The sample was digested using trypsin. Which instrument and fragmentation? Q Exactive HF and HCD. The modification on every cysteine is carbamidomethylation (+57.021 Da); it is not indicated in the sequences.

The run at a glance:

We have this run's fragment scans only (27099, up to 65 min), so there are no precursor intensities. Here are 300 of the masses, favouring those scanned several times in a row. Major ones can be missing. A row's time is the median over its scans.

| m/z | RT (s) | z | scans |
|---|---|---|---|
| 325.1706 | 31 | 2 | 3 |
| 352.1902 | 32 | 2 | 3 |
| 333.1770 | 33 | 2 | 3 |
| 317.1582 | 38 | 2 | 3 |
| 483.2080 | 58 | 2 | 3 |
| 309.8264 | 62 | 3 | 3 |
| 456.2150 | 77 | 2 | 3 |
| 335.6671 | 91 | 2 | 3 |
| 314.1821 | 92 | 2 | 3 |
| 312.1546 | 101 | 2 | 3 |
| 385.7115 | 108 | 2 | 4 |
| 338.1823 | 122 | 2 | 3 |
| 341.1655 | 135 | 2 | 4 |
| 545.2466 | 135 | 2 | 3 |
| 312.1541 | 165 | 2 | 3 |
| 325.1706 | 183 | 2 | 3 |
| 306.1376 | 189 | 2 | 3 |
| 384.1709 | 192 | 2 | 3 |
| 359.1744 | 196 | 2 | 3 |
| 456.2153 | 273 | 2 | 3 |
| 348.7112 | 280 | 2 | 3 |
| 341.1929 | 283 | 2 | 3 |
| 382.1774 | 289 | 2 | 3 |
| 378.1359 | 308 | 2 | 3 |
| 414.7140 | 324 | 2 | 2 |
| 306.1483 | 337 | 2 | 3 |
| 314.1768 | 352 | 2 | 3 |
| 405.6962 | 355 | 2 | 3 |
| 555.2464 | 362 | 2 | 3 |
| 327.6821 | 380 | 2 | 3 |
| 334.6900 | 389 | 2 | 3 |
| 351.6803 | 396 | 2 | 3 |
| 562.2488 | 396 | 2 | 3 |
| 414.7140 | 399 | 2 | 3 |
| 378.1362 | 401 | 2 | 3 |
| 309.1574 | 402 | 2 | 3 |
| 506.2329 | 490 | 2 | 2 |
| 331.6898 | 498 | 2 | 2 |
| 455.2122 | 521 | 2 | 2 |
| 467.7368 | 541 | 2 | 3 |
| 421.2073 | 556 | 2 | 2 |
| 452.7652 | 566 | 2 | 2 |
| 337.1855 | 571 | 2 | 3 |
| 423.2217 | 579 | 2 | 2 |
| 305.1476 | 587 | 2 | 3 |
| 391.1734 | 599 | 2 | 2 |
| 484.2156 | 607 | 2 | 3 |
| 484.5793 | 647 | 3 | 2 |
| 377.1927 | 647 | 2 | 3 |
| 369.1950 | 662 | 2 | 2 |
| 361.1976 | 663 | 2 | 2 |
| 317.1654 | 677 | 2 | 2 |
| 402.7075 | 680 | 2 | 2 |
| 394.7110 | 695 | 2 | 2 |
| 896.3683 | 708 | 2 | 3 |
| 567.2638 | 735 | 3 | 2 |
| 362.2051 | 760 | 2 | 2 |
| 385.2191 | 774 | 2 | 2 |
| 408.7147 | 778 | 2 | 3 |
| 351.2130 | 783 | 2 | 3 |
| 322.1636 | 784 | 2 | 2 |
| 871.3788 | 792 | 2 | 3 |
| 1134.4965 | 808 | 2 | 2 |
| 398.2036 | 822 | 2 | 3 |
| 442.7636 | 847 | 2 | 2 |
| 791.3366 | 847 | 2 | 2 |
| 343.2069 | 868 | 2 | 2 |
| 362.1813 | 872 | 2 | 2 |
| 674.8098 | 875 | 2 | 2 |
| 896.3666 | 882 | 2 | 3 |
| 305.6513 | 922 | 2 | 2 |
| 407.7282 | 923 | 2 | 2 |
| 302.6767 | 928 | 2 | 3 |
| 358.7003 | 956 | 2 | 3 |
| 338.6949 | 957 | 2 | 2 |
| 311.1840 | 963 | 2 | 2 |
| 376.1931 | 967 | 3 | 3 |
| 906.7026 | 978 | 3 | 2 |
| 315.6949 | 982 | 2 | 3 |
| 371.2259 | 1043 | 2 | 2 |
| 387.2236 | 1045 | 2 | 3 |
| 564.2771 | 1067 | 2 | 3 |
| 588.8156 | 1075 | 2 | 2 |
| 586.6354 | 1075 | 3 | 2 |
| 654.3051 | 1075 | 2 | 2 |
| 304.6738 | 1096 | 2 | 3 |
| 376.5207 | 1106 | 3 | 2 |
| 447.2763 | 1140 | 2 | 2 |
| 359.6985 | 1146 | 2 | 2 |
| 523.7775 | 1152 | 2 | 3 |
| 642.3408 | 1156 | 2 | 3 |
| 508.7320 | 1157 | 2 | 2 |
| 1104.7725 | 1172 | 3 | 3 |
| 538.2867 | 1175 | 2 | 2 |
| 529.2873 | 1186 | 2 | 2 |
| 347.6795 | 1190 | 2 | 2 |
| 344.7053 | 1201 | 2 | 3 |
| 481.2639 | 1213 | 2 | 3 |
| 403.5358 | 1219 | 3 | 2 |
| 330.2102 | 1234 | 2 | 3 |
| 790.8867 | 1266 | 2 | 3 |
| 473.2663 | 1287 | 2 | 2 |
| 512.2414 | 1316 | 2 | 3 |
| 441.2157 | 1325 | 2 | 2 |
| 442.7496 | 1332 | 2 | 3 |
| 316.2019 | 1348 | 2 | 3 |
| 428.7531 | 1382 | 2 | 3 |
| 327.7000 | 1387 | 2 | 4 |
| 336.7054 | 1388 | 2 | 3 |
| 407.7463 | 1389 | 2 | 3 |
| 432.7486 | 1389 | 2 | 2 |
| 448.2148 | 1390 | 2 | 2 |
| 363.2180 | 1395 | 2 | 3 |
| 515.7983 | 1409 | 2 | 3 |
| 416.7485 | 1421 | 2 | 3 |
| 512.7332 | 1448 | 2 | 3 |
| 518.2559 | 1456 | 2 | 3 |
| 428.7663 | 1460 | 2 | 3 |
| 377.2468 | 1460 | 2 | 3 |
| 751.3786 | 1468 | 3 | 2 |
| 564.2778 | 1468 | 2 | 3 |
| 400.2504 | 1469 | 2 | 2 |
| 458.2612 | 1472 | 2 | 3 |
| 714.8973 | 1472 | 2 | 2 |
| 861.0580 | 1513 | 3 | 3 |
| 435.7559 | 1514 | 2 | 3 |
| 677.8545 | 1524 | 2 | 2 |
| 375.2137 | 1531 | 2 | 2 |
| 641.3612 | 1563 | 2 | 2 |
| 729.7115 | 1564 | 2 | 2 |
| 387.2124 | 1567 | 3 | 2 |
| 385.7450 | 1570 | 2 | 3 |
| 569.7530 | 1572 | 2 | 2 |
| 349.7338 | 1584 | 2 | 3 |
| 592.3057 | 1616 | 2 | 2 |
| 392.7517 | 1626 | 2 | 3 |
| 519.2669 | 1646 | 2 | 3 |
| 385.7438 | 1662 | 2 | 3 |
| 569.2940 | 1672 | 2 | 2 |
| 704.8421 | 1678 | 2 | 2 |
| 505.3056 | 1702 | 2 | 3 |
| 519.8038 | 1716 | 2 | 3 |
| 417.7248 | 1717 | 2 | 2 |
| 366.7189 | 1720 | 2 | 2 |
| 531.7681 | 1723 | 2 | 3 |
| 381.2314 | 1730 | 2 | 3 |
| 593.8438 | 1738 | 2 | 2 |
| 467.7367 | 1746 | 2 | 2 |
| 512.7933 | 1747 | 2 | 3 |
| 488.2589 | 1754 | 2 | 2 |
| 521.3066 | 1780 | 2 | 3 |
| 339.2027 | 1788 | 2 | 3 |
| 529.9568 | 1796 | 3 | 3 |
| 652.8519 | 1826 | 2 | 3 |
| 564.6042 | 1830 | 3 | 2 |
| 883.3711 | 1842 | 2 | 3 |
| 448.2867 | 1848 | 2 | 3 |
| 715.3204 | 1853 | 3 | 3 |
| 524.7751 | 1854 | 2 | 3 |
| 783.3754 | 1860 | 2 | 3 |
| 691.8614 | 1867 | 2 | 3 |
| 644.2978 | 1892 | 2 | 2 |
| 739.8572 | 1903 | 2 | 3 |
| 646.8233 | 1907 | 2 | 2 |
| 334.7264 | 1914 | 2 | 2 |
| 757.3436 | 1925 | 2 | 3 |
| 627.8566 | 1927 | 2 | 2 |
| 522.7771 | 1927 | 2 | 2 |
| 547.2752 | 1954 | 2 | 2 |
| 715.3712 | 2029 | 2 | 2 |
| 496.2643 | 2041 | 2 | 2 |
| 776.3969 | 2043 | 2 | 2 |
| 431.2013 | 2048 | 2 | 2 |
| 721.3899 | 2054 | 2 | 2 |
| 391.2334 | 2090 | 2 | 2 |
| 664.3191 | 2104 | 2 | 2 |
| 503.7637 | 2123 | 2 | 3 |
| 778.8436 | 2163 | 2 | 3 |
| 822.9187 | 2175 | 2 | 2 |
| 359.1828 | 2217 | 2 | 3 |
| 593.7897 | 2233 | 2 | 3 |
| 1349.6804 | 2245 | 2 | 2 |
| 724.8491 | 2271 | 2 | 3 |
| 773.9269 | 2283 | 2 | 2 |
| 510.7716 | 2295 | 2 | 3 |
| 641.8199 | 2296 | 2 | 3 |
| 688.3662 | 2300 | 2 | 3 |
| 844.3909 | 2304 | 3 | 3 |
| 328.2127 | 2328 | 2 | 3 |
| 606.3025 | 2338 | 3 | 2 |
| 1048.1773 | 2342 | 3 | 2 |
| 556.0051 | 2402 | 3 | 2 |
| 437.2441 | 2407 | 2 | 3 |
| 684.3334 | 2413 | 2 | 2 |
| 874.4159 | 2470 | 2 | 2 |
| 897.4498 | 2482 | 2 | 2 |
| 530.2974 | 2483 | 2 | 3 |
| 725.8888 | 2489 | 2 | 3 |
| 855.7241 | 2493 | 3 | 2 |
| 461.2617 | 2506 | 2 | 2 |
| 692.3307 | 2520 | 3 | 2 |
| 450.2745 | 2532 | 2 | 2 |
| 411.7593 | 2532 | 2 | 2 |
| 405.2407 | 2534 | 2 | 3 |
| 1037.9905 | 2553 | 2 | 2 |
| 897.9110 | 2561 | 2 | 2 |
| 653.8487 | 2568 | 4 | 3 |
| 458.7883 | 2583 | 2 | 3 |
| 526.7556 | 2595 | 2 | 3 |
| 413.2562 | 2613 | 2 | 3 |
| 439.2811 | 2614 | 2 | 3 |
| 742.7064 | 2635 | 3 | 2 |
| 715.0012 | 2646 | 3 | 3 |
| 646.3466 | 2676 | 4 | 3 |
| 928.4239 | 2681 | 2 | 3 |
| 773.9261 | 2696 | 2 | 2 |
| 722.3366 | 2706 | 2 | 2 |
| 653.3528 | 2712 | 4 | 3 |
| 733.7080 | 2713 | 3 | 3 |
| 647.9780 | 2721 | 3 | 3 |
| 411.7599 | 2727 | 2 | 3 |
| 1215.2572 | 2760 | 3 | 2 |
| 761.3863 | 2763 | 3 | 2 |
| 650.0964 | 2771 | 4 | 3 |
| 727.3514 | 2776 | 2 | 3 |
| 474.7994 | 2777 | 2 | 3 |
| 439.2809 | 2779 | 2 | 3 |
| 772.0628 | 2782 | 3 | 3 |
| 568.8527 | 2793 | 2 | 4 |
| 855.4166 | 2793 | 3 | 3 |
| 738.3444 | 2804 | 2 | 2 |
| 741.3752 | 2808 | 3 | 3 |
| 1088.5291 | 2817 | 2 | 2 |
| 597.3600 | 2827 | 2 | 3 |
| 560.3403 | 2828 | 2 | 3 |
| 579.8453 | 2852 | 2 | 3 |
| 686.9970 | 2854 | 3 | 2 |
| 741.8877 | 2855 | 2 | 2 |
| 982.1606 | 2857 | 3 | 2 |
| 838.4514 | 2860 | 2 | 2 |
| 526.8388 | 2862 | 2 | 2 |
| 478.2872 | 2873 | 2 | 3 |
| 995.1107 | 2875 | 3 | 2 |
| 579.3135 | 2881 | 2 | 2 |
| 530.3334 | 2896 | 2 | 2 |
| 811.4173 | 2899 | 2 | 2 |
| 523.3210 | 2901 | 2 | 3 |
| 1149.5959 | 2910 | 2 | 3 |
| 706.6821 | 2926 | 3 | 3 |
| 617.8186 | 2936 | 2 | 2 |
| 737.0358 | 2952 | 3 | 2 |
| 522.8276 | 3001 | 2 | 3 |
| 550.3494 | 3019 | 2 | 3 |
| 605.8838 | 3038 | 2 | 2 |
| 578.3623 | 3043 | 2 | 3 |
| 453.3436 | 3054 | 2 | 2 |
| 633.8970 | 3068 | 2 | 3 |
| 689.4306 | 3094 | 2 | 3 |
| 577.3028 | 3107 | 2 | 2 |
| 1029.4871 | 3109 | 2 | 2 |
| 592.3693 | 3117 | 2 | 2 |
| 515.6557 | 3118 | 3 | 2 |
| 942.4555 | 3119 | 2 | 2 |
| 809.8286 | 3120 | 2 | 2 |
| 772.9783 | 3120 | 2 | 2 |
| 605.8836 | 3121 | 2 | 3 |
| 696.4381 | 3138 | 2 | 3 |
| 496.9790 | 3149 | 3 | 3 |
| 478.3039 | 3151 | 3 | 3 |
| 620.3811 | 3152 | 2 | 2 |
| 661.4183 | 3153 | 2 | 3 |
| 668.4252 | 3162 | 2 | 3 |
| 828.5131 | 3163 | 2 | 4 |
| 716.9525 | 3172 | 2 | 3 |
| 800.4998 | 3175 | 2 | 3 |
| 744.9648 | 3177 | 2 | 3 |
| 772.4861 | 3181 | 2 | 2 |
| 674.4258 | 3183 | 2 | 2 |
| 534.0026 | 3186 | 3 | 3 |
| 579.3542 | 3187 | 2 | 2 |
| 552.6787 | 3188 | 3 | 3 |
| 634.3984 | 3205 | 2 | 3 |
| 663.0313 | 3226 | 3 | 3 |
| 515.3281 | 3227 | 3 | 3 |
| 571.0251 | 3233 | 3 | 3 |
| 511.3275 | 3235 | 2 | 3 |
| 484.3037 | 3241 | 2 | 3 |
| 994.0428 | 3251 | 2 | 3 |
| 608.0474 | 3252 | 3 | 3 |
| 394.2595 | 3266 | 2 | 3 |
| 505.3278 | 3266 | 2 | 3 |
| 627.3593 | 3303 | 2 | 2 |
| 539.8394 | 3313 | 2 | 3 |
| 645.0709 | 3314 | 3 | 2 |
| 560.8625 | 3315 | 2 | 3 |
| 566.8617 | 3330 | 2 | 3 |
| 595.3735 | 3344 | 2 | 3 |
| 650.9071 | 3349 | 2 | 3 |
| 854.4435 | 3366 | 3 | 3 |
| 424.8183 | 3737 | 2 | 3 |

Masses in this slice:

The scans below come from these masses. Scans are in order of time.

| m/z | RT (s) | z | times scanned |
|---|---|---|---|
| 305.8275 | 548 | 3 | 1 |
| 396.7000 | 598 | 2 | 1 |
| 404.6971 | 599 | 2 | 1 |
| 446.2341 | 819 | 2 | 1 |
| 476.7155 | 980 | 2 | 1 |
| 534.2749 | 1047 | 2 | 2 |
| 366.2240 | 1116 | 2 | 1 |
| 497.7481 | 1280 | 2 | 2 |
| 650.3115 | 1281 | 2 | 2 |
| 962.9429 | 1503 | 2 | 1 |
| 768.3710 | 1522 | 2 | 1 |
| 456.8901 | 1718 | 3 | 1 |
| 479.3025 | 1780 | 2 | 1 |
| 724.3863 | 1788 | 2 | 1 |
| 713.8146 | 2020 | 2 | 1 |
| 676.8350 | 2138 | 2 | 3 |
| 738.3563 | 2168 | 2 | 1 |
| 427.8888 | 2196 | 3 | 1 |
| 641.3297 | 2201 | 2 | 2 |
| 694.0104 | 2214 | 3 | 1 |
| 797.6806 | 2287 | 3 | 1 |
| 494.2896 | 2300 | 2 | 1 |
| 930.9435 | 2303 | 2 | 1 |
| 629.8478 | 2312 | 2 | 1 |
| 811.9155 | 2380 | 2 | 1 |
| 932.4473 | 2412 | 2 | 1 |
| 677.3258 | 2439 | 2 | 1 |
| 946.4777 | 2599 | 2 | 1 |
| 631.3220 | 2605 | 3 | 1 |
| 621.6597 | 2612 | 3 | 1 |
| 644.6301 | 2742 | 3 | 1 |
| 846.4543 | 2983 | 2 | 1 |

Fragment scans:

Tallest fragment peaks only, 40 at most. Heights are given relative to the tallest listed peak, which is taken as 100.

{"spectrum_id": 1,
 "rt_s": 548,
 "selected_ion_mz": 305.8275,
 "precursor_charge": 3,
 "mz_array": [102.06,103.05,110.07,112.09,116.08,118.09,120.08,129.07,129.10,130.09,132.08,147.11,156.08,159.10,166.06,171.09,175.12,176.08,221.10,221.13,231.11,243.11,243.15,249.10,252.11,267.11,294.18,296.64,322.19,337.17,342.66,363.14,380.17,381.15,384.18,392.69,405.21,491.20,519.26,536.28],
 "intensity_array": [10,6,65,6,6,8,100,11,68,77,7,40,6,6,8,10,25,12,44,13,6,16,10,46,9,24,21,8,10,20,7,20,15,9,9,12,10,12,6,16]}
Best hit: LEHNQFK
Confidence: very likely
Next best: nothing close
What each peak is: y(1) at 147.11; y(2) at 294.18; y(4) at 536.28; y(5) 2+ at 337.17; y(1)-H2O at 129.10; y(1)-NH3 at 130.09; y(3)-NH3 at 405.21; y(4)-NH3 at 519.26; y(6)-H2O 2+ at 392.69; int. NQ at 243.11; int. EH-H2O at 249.10; int. HN at 252.11; int. EH at 267.11; int. EHN-H2O at 363.14; int. HNQ at 380.17; int. EHN at 381.15; imm(E) at 102.06; imm(H) at 110.07; imm(F) at 120.08

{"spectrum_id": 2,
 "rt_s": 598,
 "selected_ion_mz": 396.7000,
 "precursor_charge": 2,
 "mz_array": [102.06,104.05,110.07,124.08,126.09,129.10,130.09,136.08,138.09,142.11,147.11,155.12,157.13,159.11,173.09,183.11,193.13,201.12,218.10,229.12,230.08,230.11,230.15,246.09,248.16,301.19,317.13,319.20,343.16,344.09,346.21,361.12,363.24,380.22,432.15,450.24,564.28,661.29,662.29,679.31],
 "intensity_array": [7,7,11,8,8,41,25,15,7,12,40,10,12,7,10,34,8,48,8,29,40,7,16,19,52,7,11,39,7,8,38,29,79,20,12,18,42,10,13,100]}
Best hit: LDNAMTK
Confidence: near certain
Next best: nothing close
What each peak is: y(1) at 147.11; y(2) at 248.16; y(4) at 450.24; y(5) at 564.28; y(6) at 679.31; b(2) at 229.12; b(3) at 343.16; y(1)-H2O at 129.10; y(1)-NH3 at 130.09; y(2)-H2O at 230.15; y(6)-H2O at 661.29; y(6)-NH3 at 662.29; a(2) at 201.12; int. DN at 230.08; int. NAM at 317.13; int. DNAM at 432.15; imm(M) at 104.05

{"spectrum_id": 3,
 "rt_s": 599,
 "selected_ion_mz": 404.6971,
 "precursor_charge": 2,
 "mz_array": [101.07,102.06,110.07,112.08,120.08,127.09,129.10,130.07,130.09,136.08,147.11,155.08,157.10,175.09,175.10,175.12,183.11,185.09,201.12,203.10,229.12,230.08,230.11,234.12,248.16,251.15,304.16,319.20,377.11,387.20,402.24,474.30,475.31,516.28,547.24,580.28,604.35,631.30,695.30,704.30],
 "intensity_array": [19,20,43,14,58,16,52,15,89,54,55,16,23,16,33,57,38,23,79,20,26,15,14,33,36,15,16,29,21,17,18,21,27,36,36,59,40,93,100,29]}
Compared with scan 2, this peptide measures about 15.99 Da heavier. The peaks in common include scan 2's b(2), y(1) and y(2). Shifted by that mass: scan 2's y(5) to 580.28, y(6) to 695.30.
Best hit: LDNAM(+15.99)TK
Confidence: very likely
Next best: nothing close
What each peak is: y(1) at 147.11; y(2) at 248.16; y(5) at 580.28; y(6) at 695.30; b(2) at 229.12; y(1)-H2O at 129.10; y(1)-NH3 at 130.09; y(4)-CH4SO at 402.24; y(5)-CH4SO at 516.28; y(6)-CH4SO at 631.30; a(2) at 201.12

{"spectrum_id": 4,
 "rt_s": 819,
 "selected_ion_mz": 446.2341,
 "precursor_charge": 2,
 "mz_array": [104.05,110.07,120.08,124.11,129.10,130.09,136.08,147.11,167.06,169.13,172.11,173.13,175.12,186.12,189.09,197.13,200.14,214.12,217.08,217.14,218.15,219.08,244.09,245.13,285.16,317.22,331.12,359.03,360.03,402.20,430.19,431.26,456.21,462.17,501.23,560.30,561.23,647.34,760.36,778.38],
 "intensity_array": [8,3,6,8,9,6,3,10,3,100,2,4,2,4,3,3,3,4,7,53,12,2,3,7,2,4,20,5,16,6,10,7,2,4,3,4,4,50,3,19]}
Best hit: LMSENVAK
Confidence: near certain
Next best: nothing close
What each peak is: y(1) at 147.11; y(2) at 218.15; y(3) at 317.22; y(4) at 431.26; y(5) at 560.30; y(6) at 647.34; y(7) at 778.38; b(2) at 245.13; y(1)-H2O at 129.10; y(1)-NH3 at 130.09; y(2)-H2O at 200.14; y(7)-H2O at 760.36; a(2) at 217.14; int. NV-CO at 186.12; int. SE-CO at 189.09; int. NV at 214.12; int. SE at 217.08; int. MS at 219.08; int. EN at 244.09; int. NVA at 285.16; int. SEN at 331.12; int. SENV at 430.19; int. MSEN at 462.17; imm(M) at 104.05

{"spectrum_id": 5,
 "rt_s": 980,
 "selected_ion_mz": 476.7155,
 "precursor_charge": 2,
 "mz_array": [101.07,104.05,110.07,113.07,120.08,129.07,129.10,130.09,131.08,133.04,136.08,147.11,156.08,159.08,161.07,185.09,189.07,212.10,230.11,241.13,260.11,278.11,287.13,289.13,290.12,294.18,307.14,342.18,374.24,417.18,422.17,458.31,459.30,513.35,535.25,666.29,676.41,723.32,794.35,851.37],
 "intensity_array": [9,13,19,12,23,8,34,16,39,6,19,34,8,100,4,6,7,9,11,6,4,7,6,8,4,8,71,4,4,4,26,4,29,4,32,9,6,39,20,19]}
Best hit: TGAGMLDCK
Confidence: near certain
Next best: nothing close
What each peak is: y(1) at 147.11; y(2) at 307.14; y(3) at 422.17; y(4) at 535.25; y(5) at 666.29; y(6) at 723.32; y(7) at 794.35; y(8) at 851.37; b(2) at 159.08; b(3) at 230.11; b(4) at 287.13; y(1)-H2O at 129.10; y(1)-NH3 at 130.09; y(2)-H2O at 289.13; y(2)-NH3 at 290.12; y(8)-H2O 2+ at 417.18; b(3)-H2O at 212.10; a(2) at 131.08; int. GA-CO at 101.07; int. GA at 129.07; int. GM-CO at 161.07; int. GM at 189.07; int. AGM at 260.11; imm(M) at 104.05; imm(C(cam)) at 133.04

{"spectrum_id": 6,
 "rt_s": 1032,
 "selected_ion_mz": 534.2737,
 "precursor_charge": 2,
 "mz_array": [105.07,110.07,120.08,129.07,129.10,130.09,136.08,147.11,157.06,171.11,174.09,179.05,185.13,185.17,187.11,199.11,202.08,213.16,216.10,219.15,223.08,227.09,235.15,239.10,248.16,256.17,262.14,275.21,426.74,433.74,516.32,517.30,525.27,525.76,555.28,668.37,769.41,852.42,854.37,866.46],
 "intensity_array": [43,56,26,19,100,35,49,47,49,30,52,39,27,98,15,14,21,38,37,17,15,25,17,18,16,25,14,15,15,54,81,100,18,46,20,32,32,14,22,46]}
Best hit: NSPTLSTGYK
Confidence: near certain
Next best: nothing close
What each peak is: y(1) at 147.11; y(5) at 555.28; y(6) at 668.37; y(7) at 769.41; y(8) at 866.46; y(8) 2+ at 433.74; b(2) at 202.08; y(1)-H2O at 129.10; y(1)-NH3 at 130.09; a(2) at 174.09; prec-H2O 2+ at 525.27; prec-NH3 2+ at 525.76; imm(Y) at 136.08

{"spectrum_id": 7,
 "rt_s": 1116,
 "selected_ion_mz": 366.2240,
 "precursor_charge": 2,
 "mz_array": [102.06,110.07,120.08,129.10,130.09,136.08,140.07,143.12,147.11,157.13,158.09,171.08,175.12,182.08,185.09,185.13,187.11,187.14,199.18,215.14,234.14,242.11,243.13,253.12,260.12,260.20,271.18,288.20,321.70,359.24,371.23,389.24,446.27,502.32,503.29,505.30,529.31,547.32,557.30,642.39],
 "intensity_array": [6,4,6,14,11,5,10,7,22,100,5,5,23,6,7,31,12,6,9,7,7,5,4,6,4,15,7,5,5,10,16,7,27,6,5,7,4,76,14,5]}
Best hit: ALTSALR
Confidence: near certain
Next best: nothing close
What each peak is: y(1) at 175.12; y(2) at 288.20; y(3) at 359.24; y(4) at 446.27; y(5) at 547.32; b(2) at 185.13; y(1)-NH3 at 158.09; y(2)-NH3 at 271.18; y(5)-H2O at 529.31; y(6)-H2O at 642.39; y(6)-H2O 2+ at 321.70; a(2) at 157.13; int. LT-CO at 187.14; int. LT at 215.14; int. TSA-H2O at 242.11; int. TSA at 260.12

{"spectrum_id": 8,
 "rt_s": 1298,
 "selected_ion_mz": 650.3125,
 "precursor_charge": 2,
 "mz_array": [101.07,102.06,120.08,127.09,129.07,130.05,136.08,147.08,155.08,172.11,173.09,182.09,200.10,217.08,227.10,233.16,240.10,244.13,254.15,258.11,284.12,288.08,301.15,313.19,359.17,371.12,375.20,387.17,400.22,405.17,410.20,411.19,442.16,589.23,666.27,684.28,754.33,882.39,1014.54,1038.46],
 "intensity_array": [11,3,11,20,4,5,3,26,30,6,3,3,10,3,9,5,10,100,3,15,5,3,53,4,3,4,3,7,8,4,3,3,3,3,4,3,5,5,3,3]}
Best hit: QAIDGDTAQVGPQ
Confidence: near certain
Next best: nothing close
What each peak is: y(1) at 147.08; y(2) at 244.13; y(3) at 301.15; y(4) at 400.22; b(2) at 200.10; b(3) at 313.19; y(1)-H2O at 129.07; y(1)-NH3 at 130.05; y(2)-NH3 at 227.10; y(3)-NH3 at 284.12; b(2)-H2O at 182.09; b(4)-H2O at 410.20; b(4)-NH3 at 411.19; b(7)-NH3 at 684.28; b(8)-H2O at 754.33; b(9)-H2O at 882.39; a(1) at 101.07; a(2) at 172.11; int. GP-CO at 127.09; int. GP at 155.08; int. TA at 173.09; int. VGP at 254.15; int. DGD at 288.08

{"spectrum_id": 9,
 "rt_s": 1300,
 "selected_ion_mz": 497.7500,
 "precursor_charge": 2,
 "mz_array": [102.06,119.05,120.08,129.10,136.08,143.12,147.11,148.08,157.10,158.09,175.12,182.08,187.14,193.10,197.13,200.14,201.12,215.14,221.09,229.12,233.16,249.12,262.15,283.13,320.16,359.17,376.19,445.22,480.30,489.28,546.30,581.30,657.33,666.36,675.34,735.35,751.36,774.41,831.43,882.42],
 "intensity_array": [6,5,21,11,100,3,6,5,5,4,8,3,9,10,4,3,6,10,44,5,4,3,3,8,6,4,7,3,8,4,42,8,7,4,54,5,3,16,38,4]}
Best hit: YGVEGLNSR
Confidence: near certain
Next best: nothing close
What each peak is: y(1) at 175.12; y(2) at 262.15; y(3) at 376.19; y(4) at 489.28; y(5) at 546.30; y(6) at 675.34; y(7) at 774.41; y(8) at 831.43; b(2) at 221.09; b(3) at 320.16; y(1)-NH3 at 158.09; y(3)-NH3 at 359.17; y(6)-H2O at 657.33; a(2) at 193.10; int. GV-CO at 129.10; int. GV at 157.10; int. VE-CO at 201.12; int. VE at 229.12; imm(E) at 102.06; imm(Y) at 136.08

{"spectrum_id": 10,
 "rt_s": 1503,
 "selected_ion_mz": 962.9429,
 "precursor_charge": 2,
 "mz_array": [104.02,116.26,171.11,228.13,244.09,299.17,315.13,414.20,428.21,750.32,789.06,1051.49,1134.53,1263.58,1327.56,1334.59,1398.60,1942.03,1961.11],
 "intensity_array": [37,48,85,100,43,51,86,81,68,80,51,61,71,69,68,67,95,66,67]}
Best hit: VAGADIAEM(+15.99)STLNSDEGTK
Confidence: very likely
Next best: nothing close
What each peak is: y(7) at 750.32; y(10) at 1051.49; y(12) at 1327.56; y(13) at 1398.60; b(2) at 171.11; b(3) at 228.13; b(4) at 299.17; b(5) at 414.20; y(11)-CH4SO at 1134.53; y(13)-CH4SO at 1334.59; int. GAD at 244.09; int. AGAD at 315.13

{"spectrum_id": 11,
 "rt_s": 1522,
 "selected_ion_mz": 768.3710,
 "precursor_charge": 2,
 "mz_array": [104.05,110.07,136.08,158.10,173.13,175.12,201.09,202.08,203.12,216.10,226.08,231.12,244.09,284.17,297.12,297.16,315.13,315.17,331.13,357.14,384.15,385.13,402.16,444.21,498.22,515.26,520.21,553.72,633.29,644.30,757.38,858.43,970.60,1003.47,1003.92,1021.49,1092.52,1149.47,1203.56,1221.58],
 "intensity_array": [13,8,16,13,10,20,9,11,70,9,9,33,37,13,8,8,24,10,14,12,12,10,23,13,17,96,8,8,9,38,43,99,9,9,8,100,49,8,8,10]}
Best hit: LSNEAYTIEPNER
Confidence: near certain
Next best: nothing close
What each peak is: y(1) at 175.12; y(4) at 515.26; y(5) at 644.30; y(6) at 757.38; y(7) at 858.43; y(9) at 1092.52; y(10) at 1221.58; b(3) at 315.17; b(4) at 444.21; b(9) at 1021.49; y(10)-H2O at 1203.56; b(3)-H2O at 297.16; b(5)-NH3 at 498.22; b(9)-H2O at 1003.47; a(2) at 173.13; int. EA at 201.09; int. SN at 202.08; int. NE-CO at 216.10; int. NE-H2O at 226.08; int. NE at 244.09; int. NEA-H2O at 297.12; int. NEA at 315.13; int. SNE at 331.13; int. SNEA at 402.16; imm(Y) at 136.08

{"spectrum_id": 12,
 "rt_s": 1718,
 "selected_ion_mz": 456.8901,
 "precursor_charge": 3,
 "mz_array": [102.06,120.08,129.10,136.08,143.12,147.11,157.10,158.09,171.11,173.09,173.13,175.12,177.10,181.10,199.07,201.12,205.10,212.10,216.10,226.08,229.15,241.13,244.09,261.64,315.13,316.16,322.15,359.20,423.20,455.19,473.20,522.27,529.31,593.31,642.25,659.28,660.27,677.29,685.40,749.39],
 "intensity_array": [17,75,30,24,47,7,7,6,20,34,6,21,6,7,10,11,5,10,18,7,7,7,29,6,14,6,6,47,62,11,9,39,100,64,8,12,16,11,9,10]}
Best hit: NEATGFGVAVTM(+15.99)R
Confidence: near certain
Next best: nothing close
What each peak is: y(1) at 175.12; y(2) at 322.15; y(3) at 423.20; y(3) 2+ at 212.10; y(4) at 522.27; y(4) 2+ at 261.64; y(5) at 593.31; y(7) at 749.39; b(2) at 244.09; b(3) at 315.13; b(5) at 473.20; b(7) at 677.29; y(1)-NH3 at 158.09; y(3)-CH4SO at 359.20; y(5)-CH4SO at 529.31; y(7)-CH4SO at 685.40; b(2)-H2O at 226.08; b(5)-H2O at 455.19; b(7)-H2O at 659.28; b(7)-NH3 at 660.27; a(2) at 216.10; int. GV-CO at 129.10; int. VA-CO at 143.12; int. GV at 157.10; int. VA at 171.11; int. AT at 173.09; int. VT-CO at 173.13; int. GF-CO at 177.10; int. VT at 201.12; int. GF at 205.10; imm(E) at 102.06; imm(F) at 120.08

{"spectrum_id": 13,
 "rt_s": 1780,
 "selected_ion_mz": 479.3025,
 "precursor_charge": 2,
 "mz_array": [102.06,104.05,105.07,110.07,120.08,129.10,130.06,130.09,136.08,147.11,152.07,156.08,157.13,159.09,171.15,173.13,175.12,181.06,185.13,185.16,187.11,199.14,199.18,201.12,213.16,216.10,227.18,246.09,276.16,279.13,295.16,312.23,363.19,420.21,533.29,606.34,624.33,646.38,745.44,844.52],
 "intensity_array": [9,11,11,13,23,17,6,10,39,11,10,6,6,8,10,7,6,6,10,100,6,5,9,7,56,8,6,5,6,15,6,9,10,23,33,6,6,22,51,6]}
Best hit: IVVIIGSEK
Confidence: near certain
Next best: nothing close
What each peak is: y(1) at 147.11; y(2) at 276.16; y(3) at 363.19; y(4) at 420.21; y(5) at 533.29; y(6) at 646.38; y(7) at 745.44; b(2) at 213.16; b(3) at 312.23; y(1)-H2O at 129.10; y(1)-NH3 at 130.09; a(2) at 185.16; int. VV-CO at 171.15; int. VV at 199.14; int. II-CO at 199.18; int. II at 227.18; imm(E) at 102.06

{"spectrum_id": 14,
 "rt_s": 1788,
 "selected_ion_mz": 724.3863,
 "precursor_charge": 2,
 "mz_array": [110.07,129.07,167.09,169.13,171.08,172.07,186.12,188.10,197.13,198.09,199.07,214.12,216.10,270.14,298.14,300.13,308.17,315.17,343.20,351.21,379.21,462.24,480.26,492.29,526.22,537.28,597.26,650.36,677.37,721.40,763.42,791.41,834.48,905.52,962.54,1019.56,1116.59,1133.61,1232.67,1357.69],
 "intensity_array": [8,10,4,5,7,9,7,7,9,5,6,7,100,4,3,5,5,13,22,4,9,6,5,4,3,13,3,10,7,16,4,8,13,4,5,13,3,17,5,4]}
Best hit: TNVNGGAIALGHPVGA
Confidence: near certain
Next best: nothing close
What each peak is: y(4) at 343.20; y(5) at 480.26; y(6) at 537.28; y(7) at 650.36; y(8) at 721.40; y(9) at 834.48; y(10) at 905.52; y(11) at 962.54; y(12) at 1019.56; y(13) at 1133.61; y(14) at 1232.67; b(2) at 216.10; b(3) at 315.17; y(2)-H2O at 129.07; y(13)-NH3 at 1116.59; b(2)-H2O at 198.09; b(2)-NH3 at 199.07; b(3)-NH3 at 298.14; b(6)-NH3 at 526.22; b(7)-NH3 at 597.26; a(2) at 188.10; int. PV-CO at 169.13; int. NG at 172.07; int. NV-CO at 186.12; int. PV at 197.13; int. NV at 214.12; int. NGGA at 300.13; int. LGH at 308.17; int. ALGH at 379.21; imm(H) at 110.07

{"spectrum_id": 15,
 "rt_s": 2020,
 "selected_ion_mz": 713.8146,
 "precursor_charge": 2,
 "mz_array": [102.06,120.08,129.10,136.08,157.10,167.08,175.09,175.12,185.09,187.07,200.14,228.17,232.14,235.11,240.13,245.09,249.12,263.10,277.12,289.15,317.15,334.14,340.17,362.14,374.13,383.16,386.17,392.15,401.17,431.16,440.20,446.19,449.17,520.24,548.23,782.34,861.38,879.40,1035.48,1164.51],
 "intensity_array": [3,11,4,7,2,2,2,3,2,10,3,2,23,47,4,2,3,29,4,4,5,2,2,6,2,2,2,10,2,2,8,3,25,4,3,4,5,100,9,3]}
Best hit: DFEGVPSNSFDGR
Confidence: near certain
Next best: nothing close
What each peak is: y(1) at 175.12; y(2) at 232.14; y(7) at 782.34; y(8) at 879.40; y(8) 2+ at 440.20; y(10) at 1035.48; b(2) at 263.10; b(3) at 392.15; b(4) at 449.17; b(5) at 548.23; b(2)-H2O at 245.09; b(3)-H2O at 374.13; b(4)-H2O at 431.16; a(2) at 235.11; a(5) at 520.24; int. GV-CO at 129.10; int. GV at 157.10; int. PS-H2O at 167.08; int. PS at 185.09; int. EG at 187.07; int. FE-CO at 249.12; int. FE at 277.12; int. FEG at 334.14; imm(E) at 102.06; imm(F) at 120.08

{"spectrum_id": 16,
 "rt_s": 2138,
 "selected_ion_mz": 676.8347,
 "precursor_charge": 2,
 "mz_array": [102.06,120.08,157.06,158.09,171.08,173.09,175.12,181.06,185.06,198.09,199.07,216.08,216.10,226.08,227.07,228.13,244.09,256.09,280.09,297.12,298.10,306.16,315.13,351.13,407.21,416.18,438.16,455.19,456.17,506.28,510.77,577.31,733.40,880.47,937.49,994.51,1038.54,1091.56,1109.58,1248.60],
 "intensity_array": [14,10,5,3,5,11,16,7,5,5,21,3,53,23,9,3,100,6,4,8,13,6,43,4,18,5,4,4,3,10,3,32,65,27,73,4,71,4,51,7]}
Against scan 12, this peptide measures about 15.99 Da lighter. Recurring here: that scan's b(2), b(3) and y(1). Shifted by that mass: scan 12's y(2) to 306.16, y(3) to 407.21, y(4) to 506.28, y(5) to 577.31, y(7) to 733.40.
Best hit: NEATGFGVAVTMR
Confidence: near certain
Next best: nothing close
What each peak is: y(1) at 175.12; y(2) at 306.16; y(3) at 407.21; y(4) at 506.28; y(5) at 577.31; y(7) at 733.40; y(8) at 880.47; y(9) at 937.49; y(10) at 1038.54; y(11) at 1109.58; b(2) at 244.09; b(3) at 315.13; b(4) at 416.18; y(1)-NH3 at 158.09; y(10)-H2O 2+ at 510.77; b(2)-H2O at 226.08; b(2)-NH3 at 227.07; b(3)-H2O at 297.12; b(3)-NH3 at 298.10; b(5)-H2O at 455.19; b(5)-NH3 at 456.17; a(2) at 216.10; int. AT at 173.09; int. GVA at 228.13; imm(E) at 102.06; imm(F) at 120.08

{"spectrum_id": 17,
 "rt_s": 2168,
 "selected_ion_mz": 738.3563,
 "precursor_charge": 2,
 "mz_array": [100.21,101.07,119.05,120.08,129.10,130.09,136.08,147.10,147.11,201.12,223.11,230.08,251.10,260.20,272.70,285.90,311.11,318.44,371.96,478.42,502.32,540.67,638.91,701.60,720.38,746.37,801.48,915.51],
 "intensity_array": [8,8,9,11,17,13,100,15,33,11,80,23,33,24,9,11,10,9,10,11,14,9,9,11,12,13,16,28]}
Best hit: SYYM(+15.99)NGEIEIIK
Confidence: near certain
Next best: nothing close
What each peak is: y(1) at 147.11; y(2) at 260.20; y(4) at 502.32; y(7) at 801.48; y(8) at 915.51; b(2) at 251.10; y(1)-H2O at 129.10; y(1)-NH3 at 130.09; a(2) at 223.11; int. YM(+15.99) at 311.11; imm(Y) at 136.08

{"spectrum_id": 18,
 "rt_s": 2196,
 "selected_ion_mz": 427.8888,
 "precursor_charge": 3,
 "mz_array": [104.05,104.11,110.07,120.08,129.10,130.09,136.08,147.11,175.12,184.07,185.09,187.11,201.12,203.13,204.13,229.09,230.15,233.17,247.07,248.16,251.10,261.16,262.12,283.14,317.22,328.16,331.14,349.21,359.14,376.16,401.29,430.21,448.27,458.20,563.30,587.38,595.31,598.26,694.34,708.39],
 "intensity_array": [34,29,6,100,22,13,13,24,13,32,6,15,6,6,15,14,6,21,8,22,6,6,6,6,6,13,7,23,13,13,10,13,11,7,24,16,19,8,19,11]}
Best hit: FNGGVIMDVTTK
Confidence: near certain
Next best: nothing close
What each peak is: y(1) at 147.11; y(2) at 248.16; y(3) at 349.21; y(4) at 448.27; y(5) at 563.30; y(6) at 694.34; b(2) at 262.12; b(4) at 376.16; y(1)-H2O at 129.10; y(1)-NH3 at 130.09; y(2)-H2O at 230.15; b(4)-NH3 at 359.14; b(5)-NH3 at 458.20; int. VT at 201.12; int. NGG at 229.09; int. MD at 247.07; int. NGGV at 328.16; imm(M) at 104.05; imm(F) at 120.08

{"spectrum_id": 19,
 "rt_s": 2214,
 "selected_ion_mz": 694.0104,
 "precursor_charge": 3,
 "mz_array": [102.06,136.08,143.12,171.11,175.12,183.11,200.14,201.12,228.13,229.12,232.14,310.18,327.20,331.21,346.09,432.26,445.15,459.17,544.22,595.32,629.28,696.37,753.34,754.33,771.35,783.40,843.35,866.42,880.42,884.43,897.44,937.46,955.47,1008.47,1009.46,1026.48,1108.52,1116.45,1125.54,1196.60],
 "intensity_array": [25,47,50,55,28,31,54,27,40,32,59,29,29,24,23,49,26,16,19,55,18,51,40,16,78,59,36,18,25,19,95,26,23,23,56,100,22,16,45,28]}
Best hit: QVVVDDDIAVENSTYTVGR
Confidence: near certain
Next best: nothing close
What each peak is: y(1) at 175.12; y(2) at 232.14; y(3) at 331.21; y(4) at 432.26; y(5) at 595.32; y(6) at 696.37; y(7) at 783.40; y(8) at 897.44; y(9) at 1026.48; y(10) at 1125.54; y(11) at 1196.60; b(2) at 228.13; b(3) at 327.20; b(7) at 771.35; b(8) at 884.43; b(9) at 955.47; y(8)-NH3 at 880.42; y(9)-H2O at 1008.47; y(9)-NH3 at 1009.46; y(10)-NH3 at 1108.52; b(3)-NH3 at 310.18; b(7)-H2O at 753.34; b(7)-NH3 at 754.33; b(8)-H2O at 866.42; b(9)-H2O at 937.46; a(2) at 200.14; int. AV-CO at 143.12; int. AV at 171.11; int. TV-H2O at 183.11; int. TV at 201.12; int. DI at 229.12; int. DDD at 346.09; int. VDDD at 445.15; int. DDDI at 459.17; imm(E) at 102.06; imm(Y) at 136.08

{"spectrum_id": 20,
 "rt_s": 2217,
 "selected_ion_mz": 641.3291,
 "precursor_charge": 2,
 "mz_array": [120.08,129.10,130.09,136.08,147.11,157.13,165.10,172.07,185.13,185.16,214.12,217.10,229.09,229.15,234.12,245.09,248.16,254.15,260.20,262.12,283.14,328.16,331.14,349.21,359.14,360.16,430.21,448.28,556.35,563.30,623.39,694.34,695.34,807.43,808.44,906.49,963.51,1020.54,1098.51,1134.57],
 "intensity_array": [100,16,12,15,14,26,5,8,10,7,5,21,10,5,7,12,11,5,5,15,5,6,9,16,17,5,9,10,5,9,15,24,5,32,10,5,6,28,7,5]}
Same neutral mass as scan 18, in a different charge state and at about the same time. Shared peaks include that scan's b(2), y(1), y(2), y(3), y(4), y(5) and y(6).
Best hit: FNGGVIMDVTTK
Confidence: near certain
Next best: nothing close
What each peak is: y(1) at 147.11; y(2) at 248.16; y(3) at 349.21; y(4) at 448.28; y(5) at 563.30; y(6) at 694.34; y(7) at 807.43; y(8) at 906.49; y(9) at 963.51; y(10) at 1020.54; y(11) at 1134.57; b(2) at 262.12; y(1)-H2O at 129.10; y(1)-NH3 at 130.09; b(2)-NH3 at 245.09; b(4)-NH3 at 359.14; a(2) at 234.12; int. NG at 172.07; int. GGV at 214.12; int. NGG at 229.09; int. NGGV at 328.16; int. IMD at 360.16; imm(F) at 120.08

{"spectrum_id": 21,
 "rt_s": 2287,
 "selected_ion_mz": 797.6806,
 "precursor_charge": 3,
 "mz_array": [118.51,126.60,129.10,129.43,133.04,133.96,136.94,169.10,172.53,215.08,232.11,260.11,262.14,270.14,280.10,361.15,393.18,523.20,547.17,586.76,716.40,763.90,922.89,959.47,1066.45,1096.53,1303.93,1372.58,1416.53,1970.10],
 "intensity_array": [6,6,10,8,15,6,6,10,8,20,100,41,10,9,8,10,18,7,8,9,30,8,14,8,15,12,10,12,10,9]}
Best hit: CVTSVNCACGWHAGDPLIMDK
Confidence: very likely
Next best: nothing close
What each peak is: y(2) at 262.14; y(3) at 393.18; y(6) at 716.40; y(9) at 959.47; y(10) at 1096.53; y(16) 2+ at 922.89; b(2) at 260.11; b(3) at 361.15; y(1)-H2O at 129.10; a(1) at 133.04; a(2) at 232.11

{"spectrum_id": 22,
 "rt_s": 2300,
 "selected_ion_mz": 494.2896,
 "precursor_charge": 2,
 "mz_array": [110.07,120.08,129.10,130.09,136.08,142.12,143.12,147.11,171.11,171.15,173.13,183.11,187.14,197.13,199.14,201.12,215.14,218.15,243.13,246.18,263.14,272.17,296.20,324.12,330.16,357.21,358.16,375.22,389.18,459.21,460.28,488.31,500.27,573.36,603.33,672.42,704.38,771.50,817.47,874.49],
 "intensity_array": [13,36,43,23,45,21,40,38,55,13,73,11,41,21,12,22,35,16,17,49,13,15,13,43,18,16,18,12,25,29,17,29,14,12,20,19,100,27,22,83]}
Best hit: LGITDLEVK
Confidence: near certain
Next best: nothing close
What each peak is: y(1) at 147.11; y(2) at 246.18; y(3) at 375.22; y(4) at 488.31; y(5) at 603.33; y(6) at 704.38; y(7) at 817.47; y(8) at 874.49; b(2) at 171.11; b(5) at 500.27; y(1)-H2O at 129.10; y(1)-NH3 at 130.09; y(3)-H2O at 357.21; a(2) at 143.12; int. IT-CO at 187.14; int. IT-H2O at 197.13; int. IT at 215.14; int. LE at 243.13; int. ITD at 330.16; int. DLE at 358.16; int. TDLE at 459.21

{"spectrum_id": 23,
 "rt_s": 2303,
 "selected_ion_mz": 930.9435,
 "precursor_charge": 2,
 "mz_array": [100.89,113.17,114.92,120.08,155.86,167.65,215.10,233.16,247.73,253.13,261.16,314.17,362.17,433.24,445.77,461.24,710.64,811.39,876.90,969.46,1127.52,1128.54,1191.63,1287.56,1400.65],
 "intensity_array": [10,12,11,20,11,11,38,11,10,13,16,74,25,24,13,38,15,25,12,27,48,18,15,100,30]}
Best hit: VDVFICGTGTGGSFSGTAK
Confidence: very likely
Next best: nothing close
What each peak is: y(9) at 811.39; y(11) at 969.46; y(14) at 1287.56; y(15) at 1400.65; b(2) at 215.10; b(3) at 314.17; b(4) at 461.24; a(4) at 433.24; int. FI-CO at 233.16; int. FI at 261.16; int. DVF at 362.17; imm(F) at 120.08

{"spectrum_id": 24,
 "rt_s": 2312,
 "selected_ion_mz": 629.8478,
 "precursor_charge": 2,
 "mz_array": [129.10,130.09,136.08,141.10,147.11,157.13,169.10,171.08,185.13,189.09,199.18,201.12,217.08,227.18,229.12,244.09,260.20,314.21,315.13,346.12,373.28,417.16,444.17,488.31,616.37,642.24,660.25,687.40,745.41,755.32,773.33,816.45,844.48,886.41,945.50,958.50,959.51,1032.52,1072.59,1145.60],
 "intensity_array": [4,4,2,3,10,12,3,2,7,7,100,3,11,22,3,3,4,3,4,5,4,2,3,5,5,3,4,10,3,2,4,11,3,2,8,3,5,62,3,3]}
Best hit: LISEEAQDLLK
Confidence: near certain
Next best: nothing close
What each peak is: y(1) at 147.11; y(2) at 260.20; y(3) at 373.28; y(4) at 488.31; y(5) at 616.37; y(6) at 687.40; y(7) at 816.45; y(8) at 945.50; y(9) at 1032.52; y(10) at 1145.60; b(2) at 227.18; b(3) at 314.21; b(8) at 886.41; y(1)-H2O at 129.10; y(1)-NH3 at 130.09; a(2) at 199.18; int. SE-CO at 189.09; int. IS at 201.12; int. SE at 217.08; int. DL at 229.12; int. QD at 244.09; int. AQD at 315.13; int. SEE at 346.12; int. SEEA at 417.16; int. EAQD at 444.17

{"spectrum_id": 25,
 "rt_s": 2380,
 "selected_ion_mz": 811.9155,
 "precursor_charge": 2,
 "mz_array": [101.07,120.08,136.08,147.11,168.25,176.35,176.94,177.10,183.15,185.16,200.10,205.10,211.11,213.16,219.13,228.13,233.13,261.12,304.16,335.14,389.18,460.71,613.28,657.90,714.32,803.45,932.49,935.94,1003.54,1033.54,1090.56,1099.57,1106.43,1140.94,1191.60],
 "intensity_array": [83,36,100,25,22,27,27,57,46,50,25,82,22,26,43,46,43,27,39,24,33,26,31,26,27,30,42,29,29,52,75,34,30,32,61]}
Best hit: GFVQTSAELDDTVIK
Confidence: near certain
Next best: nothing close
What each peak is: y(1) at 147.11; y(7) at 803.45; y(8) at 932.49; y(9) at 1003.54; y(10) at 1090.56; y(11) at 1191.60; b(2) at 205.10; b(3) at 304.16; a(2) at 177.10; imm(Q) at 101.07; imm(F) at 120.08

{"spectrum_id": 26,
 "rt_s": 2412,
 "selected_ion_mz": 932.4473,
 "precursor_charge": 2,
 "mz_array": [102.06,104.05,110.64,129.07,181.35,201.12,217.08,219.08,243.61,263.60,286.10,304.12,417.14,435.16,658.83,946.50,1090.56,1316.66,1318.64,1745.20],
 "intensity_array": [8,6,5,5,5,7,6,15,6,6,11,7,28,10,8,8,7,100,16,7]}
Best hit: MSESIPEGSTWTVAGVGR
Confidence: very likely
Next best: nothing close
What each peak is: y(9) at 946.50; y(11) at 1090.56; y(13) at 1316.66; y(13) 2+ at 658.83; b(2) at 219.08; b(4) at 435.16; b(4)-H2O at 417.14; int. AG at 129.07; int. SI at 201.12; int. SE at 217.08; int. SES-H2O at 286.10; int. SES at 304.12; imm(E) at 102.06; imm(M) at 104.05

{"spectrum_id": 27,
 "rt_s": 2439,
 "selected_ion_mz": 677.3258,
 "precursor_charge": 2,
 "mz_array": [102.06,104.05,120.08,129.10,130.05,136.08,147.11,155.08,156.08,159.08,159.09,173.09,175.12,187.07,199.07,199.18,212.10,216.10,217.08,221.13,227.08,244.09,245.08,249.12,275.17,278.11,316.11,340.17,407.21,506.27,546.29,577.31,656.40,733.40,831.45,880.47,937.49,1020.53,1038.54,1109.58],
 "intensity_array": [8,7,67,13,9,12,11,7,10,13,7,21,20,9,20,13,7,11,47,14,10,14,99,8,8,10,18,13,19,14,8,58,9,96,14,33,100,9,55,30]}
Compared with scan 16, the neutral mass is about 0.98 Da heavier. Shared peaks include that scan's y(3), y(4), y(5), y(7), y(8), y(9), y(10) and y(11). Shifted by that mass: that scan's b(2) to 245.08, b(3) to 316.11.
Best hit: N(+0.98)EATGFGVAVTMR
Confidence: very likely
Next best: nothing close
What each peak is: y(1) at 175.12; y(3) at 407.21; y(4) at 506.27; y(5) at 577.31; y(7) at 733.40; y(8) at 880.47; y(9) at 937.49; y(10) at 1038.54; y(11) at 1109.58; b(2) at 245.08; b(3) at 316.11; y(10)-H2O at 1020.53; y(11)-H2O 2+ at 546.29; a(2) at 217.08; int. AT-H2O at 155.08; int. TG at 159.08; int. AT at 173.09; imm(E) at 102.06; imm(M) at 104.05; imm(F) at 120.08

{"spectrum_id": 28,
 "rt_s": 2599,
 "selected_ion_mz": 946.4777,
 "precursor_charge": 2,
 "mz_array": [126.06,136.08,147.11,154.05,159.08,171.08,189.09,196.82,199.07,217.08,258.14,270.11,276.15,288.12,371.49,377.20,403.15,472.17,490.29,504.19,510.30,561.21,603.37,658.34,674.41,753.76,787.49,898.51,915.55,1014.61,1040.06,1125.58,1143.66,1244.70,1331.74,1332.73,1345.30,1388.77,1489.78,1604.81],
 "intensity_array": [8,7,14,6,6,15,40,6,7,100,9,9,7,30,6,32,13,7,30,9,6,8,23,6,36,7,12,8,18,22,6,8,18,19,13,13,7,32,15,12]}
Best hit: SEADTGSTEVQIALLTEK
Confidence: near certain
Next best: nothing close
What each peak is: y(1) at 147.11; y(2) at 276.15; y(3) at 377.20; y(4) at 490.29; y(5) at 603.37; y(6) at 674.41; y(7) at 787.49; y(8) at 915.55; y(9) at 1014.61; y(10) at 1143.66; y(11) at 1244.70; y(12) at 1331.74; y(13) at 1388.77; y(14) at 1489.78; y(15) at 1604.81; b(2) at 217.08; b(3) at 288.12; b(4) at 403.15; b(5) at 504.19; b(6) at 561.21; y(2)-H2O at 258.14; y(8)-NH3 at 898.51; b(2)-H2O at 199.07; b(3)-H2O at 270.11; a(2) at 189.09; int. TG at 159.08; y(12) M+1 at 1332.73

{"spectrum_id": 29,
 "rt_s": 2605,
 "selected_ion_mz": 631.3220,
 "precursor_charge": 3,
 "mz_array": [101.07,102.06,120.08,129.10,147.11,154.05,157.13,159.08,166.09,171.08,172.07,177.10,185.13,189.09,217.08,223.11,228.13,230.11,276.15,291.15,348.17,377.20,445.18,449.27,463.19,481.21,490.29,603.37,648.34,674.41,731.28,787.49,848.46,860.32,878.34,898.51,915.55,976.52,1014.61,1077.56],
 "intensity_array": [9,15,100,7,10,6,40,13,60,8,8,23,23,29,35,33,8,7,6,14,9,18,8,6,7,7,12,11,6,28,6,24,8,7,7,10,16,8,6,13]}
Same neutral mass as scan 28, at another charge and at about the same time. Recurring here: scan 28's y(2), y(3), y(4), y(5), y(6), y(7), y(8) and y(9).
Best hit: SEADTGSTEVQIALLTEK
Confidence: near certain
Next best: nothing close
What each peak is: y(1) at 147.11; y(2) at 276.15; y(3) at 377.20; y(4) at 490.29; y(5) at 603.37; y(6) at 674.41; y(7) at 787.49; y(8) at 915.55; y(9) at 1014.61; b(2) at 217.08; b(9) at 878.34; y(1)-H2O at 129.10; y(8)-NH3 at 898.51; y(8)-H2O 2+ at 449.27; b(8)-H2O at 731.28; b(9)-H2O at 860.32; a(2) at 189.09; imm(Q) at 101.07; imm(E) at 102.06

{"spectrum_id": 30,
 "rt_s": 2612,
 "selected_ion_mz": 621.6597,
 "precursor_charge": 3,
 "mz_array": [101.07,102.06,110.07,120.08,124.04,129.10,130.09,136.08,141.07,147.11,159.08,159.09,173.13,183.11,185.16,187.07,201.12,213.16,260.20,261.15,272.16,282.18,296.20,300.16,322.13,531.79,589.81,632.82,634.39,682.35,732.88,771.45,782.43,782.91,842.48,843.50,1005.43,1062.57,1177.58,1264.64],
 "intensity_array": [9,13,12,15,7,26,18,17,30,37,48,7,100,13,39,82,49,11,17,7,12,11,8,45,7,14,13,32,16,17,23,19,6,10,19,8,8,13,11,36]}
Best hit: GEIVTVSDGYAHNFLLK
Confidence: near certain
Next best: nothing close
What each peak is: y(1) at 147.11; y(2) at 260.20; y(5) at 634.39; y(6) at 771.45; y(9) at 1062.57; y(9) 2+ at 531.79; y(11) at 1264.64; y(11) 2+ at 632.82; y(12) 2+ at 682.35; y(13) 2+ at 732.88; b(2) at 187.07; b(3) at 300.16; y(1)-H2O at 129.10; y(1)-NH3 at 130.09; a(2) at 159.08; a(3) at 272.16; int. VT-CO at 173.13; int. VT-H2O at 183.11; int. IV-CO at 185.16; int. VT at 201.12; int. IV at 213.16; imm(E) at 102.06; imm(H) at 110.07; imm(F) at 120.08; imm(Y) at 136.08

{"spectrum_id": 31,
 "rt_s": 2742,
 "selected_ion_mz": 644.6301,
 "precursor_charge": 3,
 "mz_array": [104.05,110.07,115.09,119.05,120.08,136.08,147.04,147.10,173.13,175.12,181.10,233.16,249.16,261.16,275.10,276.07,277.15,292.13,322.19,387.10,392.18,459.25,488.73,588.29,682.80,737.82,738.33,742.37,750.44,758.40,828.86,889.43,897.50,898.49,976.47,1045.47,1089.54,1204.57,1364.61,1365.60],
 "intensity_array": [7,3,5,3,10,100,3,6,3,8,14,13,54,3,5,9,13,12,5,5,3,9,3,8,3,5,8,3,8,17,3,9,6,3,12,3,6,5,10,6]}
Best hit: YIYQCDLSMGLEHFR
Confidence: near certain
Next best: nothing close
What each peak is: y(1) at 175.12; y(2) at 322.19; y(3) at 459.25; y(4) at 588.29; y(6) at 758.40; y(7) at 889.43; y(8) at 976.47; y(8) 2+ at 488.73; y(9) at 1089.54; y(10) at 1204.57; y(11) at 1364.61; y(11) 2+ at 682.80; b(2) at 277.15; y(12)-H2O 2+ at 737.82; y(12)-NH3 2+ at 738.33; a(2) at 249.16; int. CD at 276.07; int. YQ at 292.13; imm(M) at 104.05; imm(H) at 110.07; imm(F) at 120.08; imm(Y) at 136.08

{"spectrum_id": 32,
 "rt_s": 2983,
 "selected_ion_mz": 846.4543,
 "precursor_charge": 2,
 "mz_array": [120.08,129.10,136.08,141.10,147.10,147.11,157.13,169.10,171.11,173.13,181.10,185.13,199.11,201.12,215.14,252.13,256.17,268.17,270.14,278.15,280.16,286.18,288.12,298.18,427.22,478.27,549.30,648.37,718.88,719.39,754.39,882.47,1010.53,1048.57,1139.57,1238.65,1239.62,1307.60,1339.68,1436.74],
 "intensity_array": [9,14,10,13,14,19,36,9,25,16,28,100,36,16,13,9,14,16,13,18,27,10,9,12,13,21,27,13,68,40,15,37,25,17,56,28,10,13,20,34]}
Best hit: LAAPTVEQYAVASLMK
Confidence: near certain
Next best: nothing close
What each peak is: y(1) at 147.11; y(2) at 278.15; y(4) at 478.27; y(5) at 549.30; y(6) at 648.37; y(8) at 882.47; y(9) at 1010.53; y(10) at 1139.57; y(11) at 1238.65; y(12) at 1339.68; y(13) at 1436.74; y(13) 2+ at 718.88; y(14) 2+ at 754.39; b(2) at 185.13; b(3) at 256.17; y(1)-H2O at 129.10; a(2) at 157.13; int. AP-CO at 141.10; int. AP at 169.10; int. AV at 171.11; int. TV-CO at 173.13; int. PT-H2O at 181.10; int. PT at 199.11; int. TV at 201.12; int. APT-H2O at 252.13; int. APT at 270.14; int. PTV-H2O at 280.16; int. PTV at 298.18; int. PTVE at 427.22; imm(Y) at 136.08

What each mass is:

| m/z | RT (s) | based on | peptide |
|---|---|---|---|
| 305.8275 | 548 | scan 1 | LEHNQFK |
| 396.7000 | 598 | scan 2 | LDNAMTK |
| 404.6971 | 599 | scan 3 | LDNAM(+15.99)TK |
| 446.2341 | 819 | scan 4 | LMSENVAK |
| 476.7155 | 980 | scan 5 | TGAGMLDCK |
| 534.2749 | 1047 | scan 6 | NSPTLSTGYK |
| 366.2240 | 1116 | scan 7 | ALTSALR |
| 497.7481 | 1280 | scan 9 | YGVEGLNSR |
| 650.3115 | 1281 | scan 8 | QAIDGDTAQVGPQ |
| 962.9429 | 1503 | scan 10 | VAGADIAEM(+15.99)STLNSDEGTK |
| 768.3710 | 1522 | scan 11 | LSNEAYTIEPNER |
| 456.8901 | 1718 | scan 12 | NEATGFGVAVTM(+15.99)R |
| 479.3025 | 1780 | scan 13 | IVVIIGSEK |
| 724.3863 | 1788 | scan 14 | TNVNGGAIALGHPVGA |
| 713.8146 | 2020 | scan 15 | DFEGVPSNSFDGR |
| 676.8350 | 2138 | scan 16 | NEATGFGVAVTMR |
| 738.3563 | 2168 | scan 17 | SYYM(+15.99)NGEIEIIK |
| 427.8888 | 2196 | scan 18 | FNGGVIMDVTTK |
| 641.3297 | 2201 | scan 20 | FNGGVIMDVTTK |
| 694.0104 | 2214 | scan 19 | QVVVDDDIAVENSTYTVGR |
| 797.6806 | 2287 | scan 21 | CVTSVNCACGWHAGDPLIMDK |
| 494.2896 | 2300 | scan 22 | LGITDLEVK |
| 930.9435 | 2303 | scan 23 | VDVFICGTGTGGSFSGTAK |
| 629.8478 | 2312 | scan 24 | LISEEAQDLLK |
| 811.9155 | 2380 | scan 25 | GFVQTSAELDDTVIK |
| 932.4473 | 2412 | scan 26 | MSESIPEGSTWTVAGVGR |
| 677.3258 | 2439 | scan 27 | N(+0.98)EATGFGVAVTMR |
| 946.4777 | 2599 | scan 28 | SEADTGSTEVQIALLTEK |
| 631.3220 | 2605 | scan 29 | SEADTGSTEVQIALLTEK |
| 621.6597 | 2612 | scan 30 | GEIVTVSDGYAHNFLLK |
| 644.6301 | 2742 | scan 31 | YIYQCDLSMGLEHFR |
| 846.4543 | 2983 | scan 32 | LAAPTVEQYAVASLMK |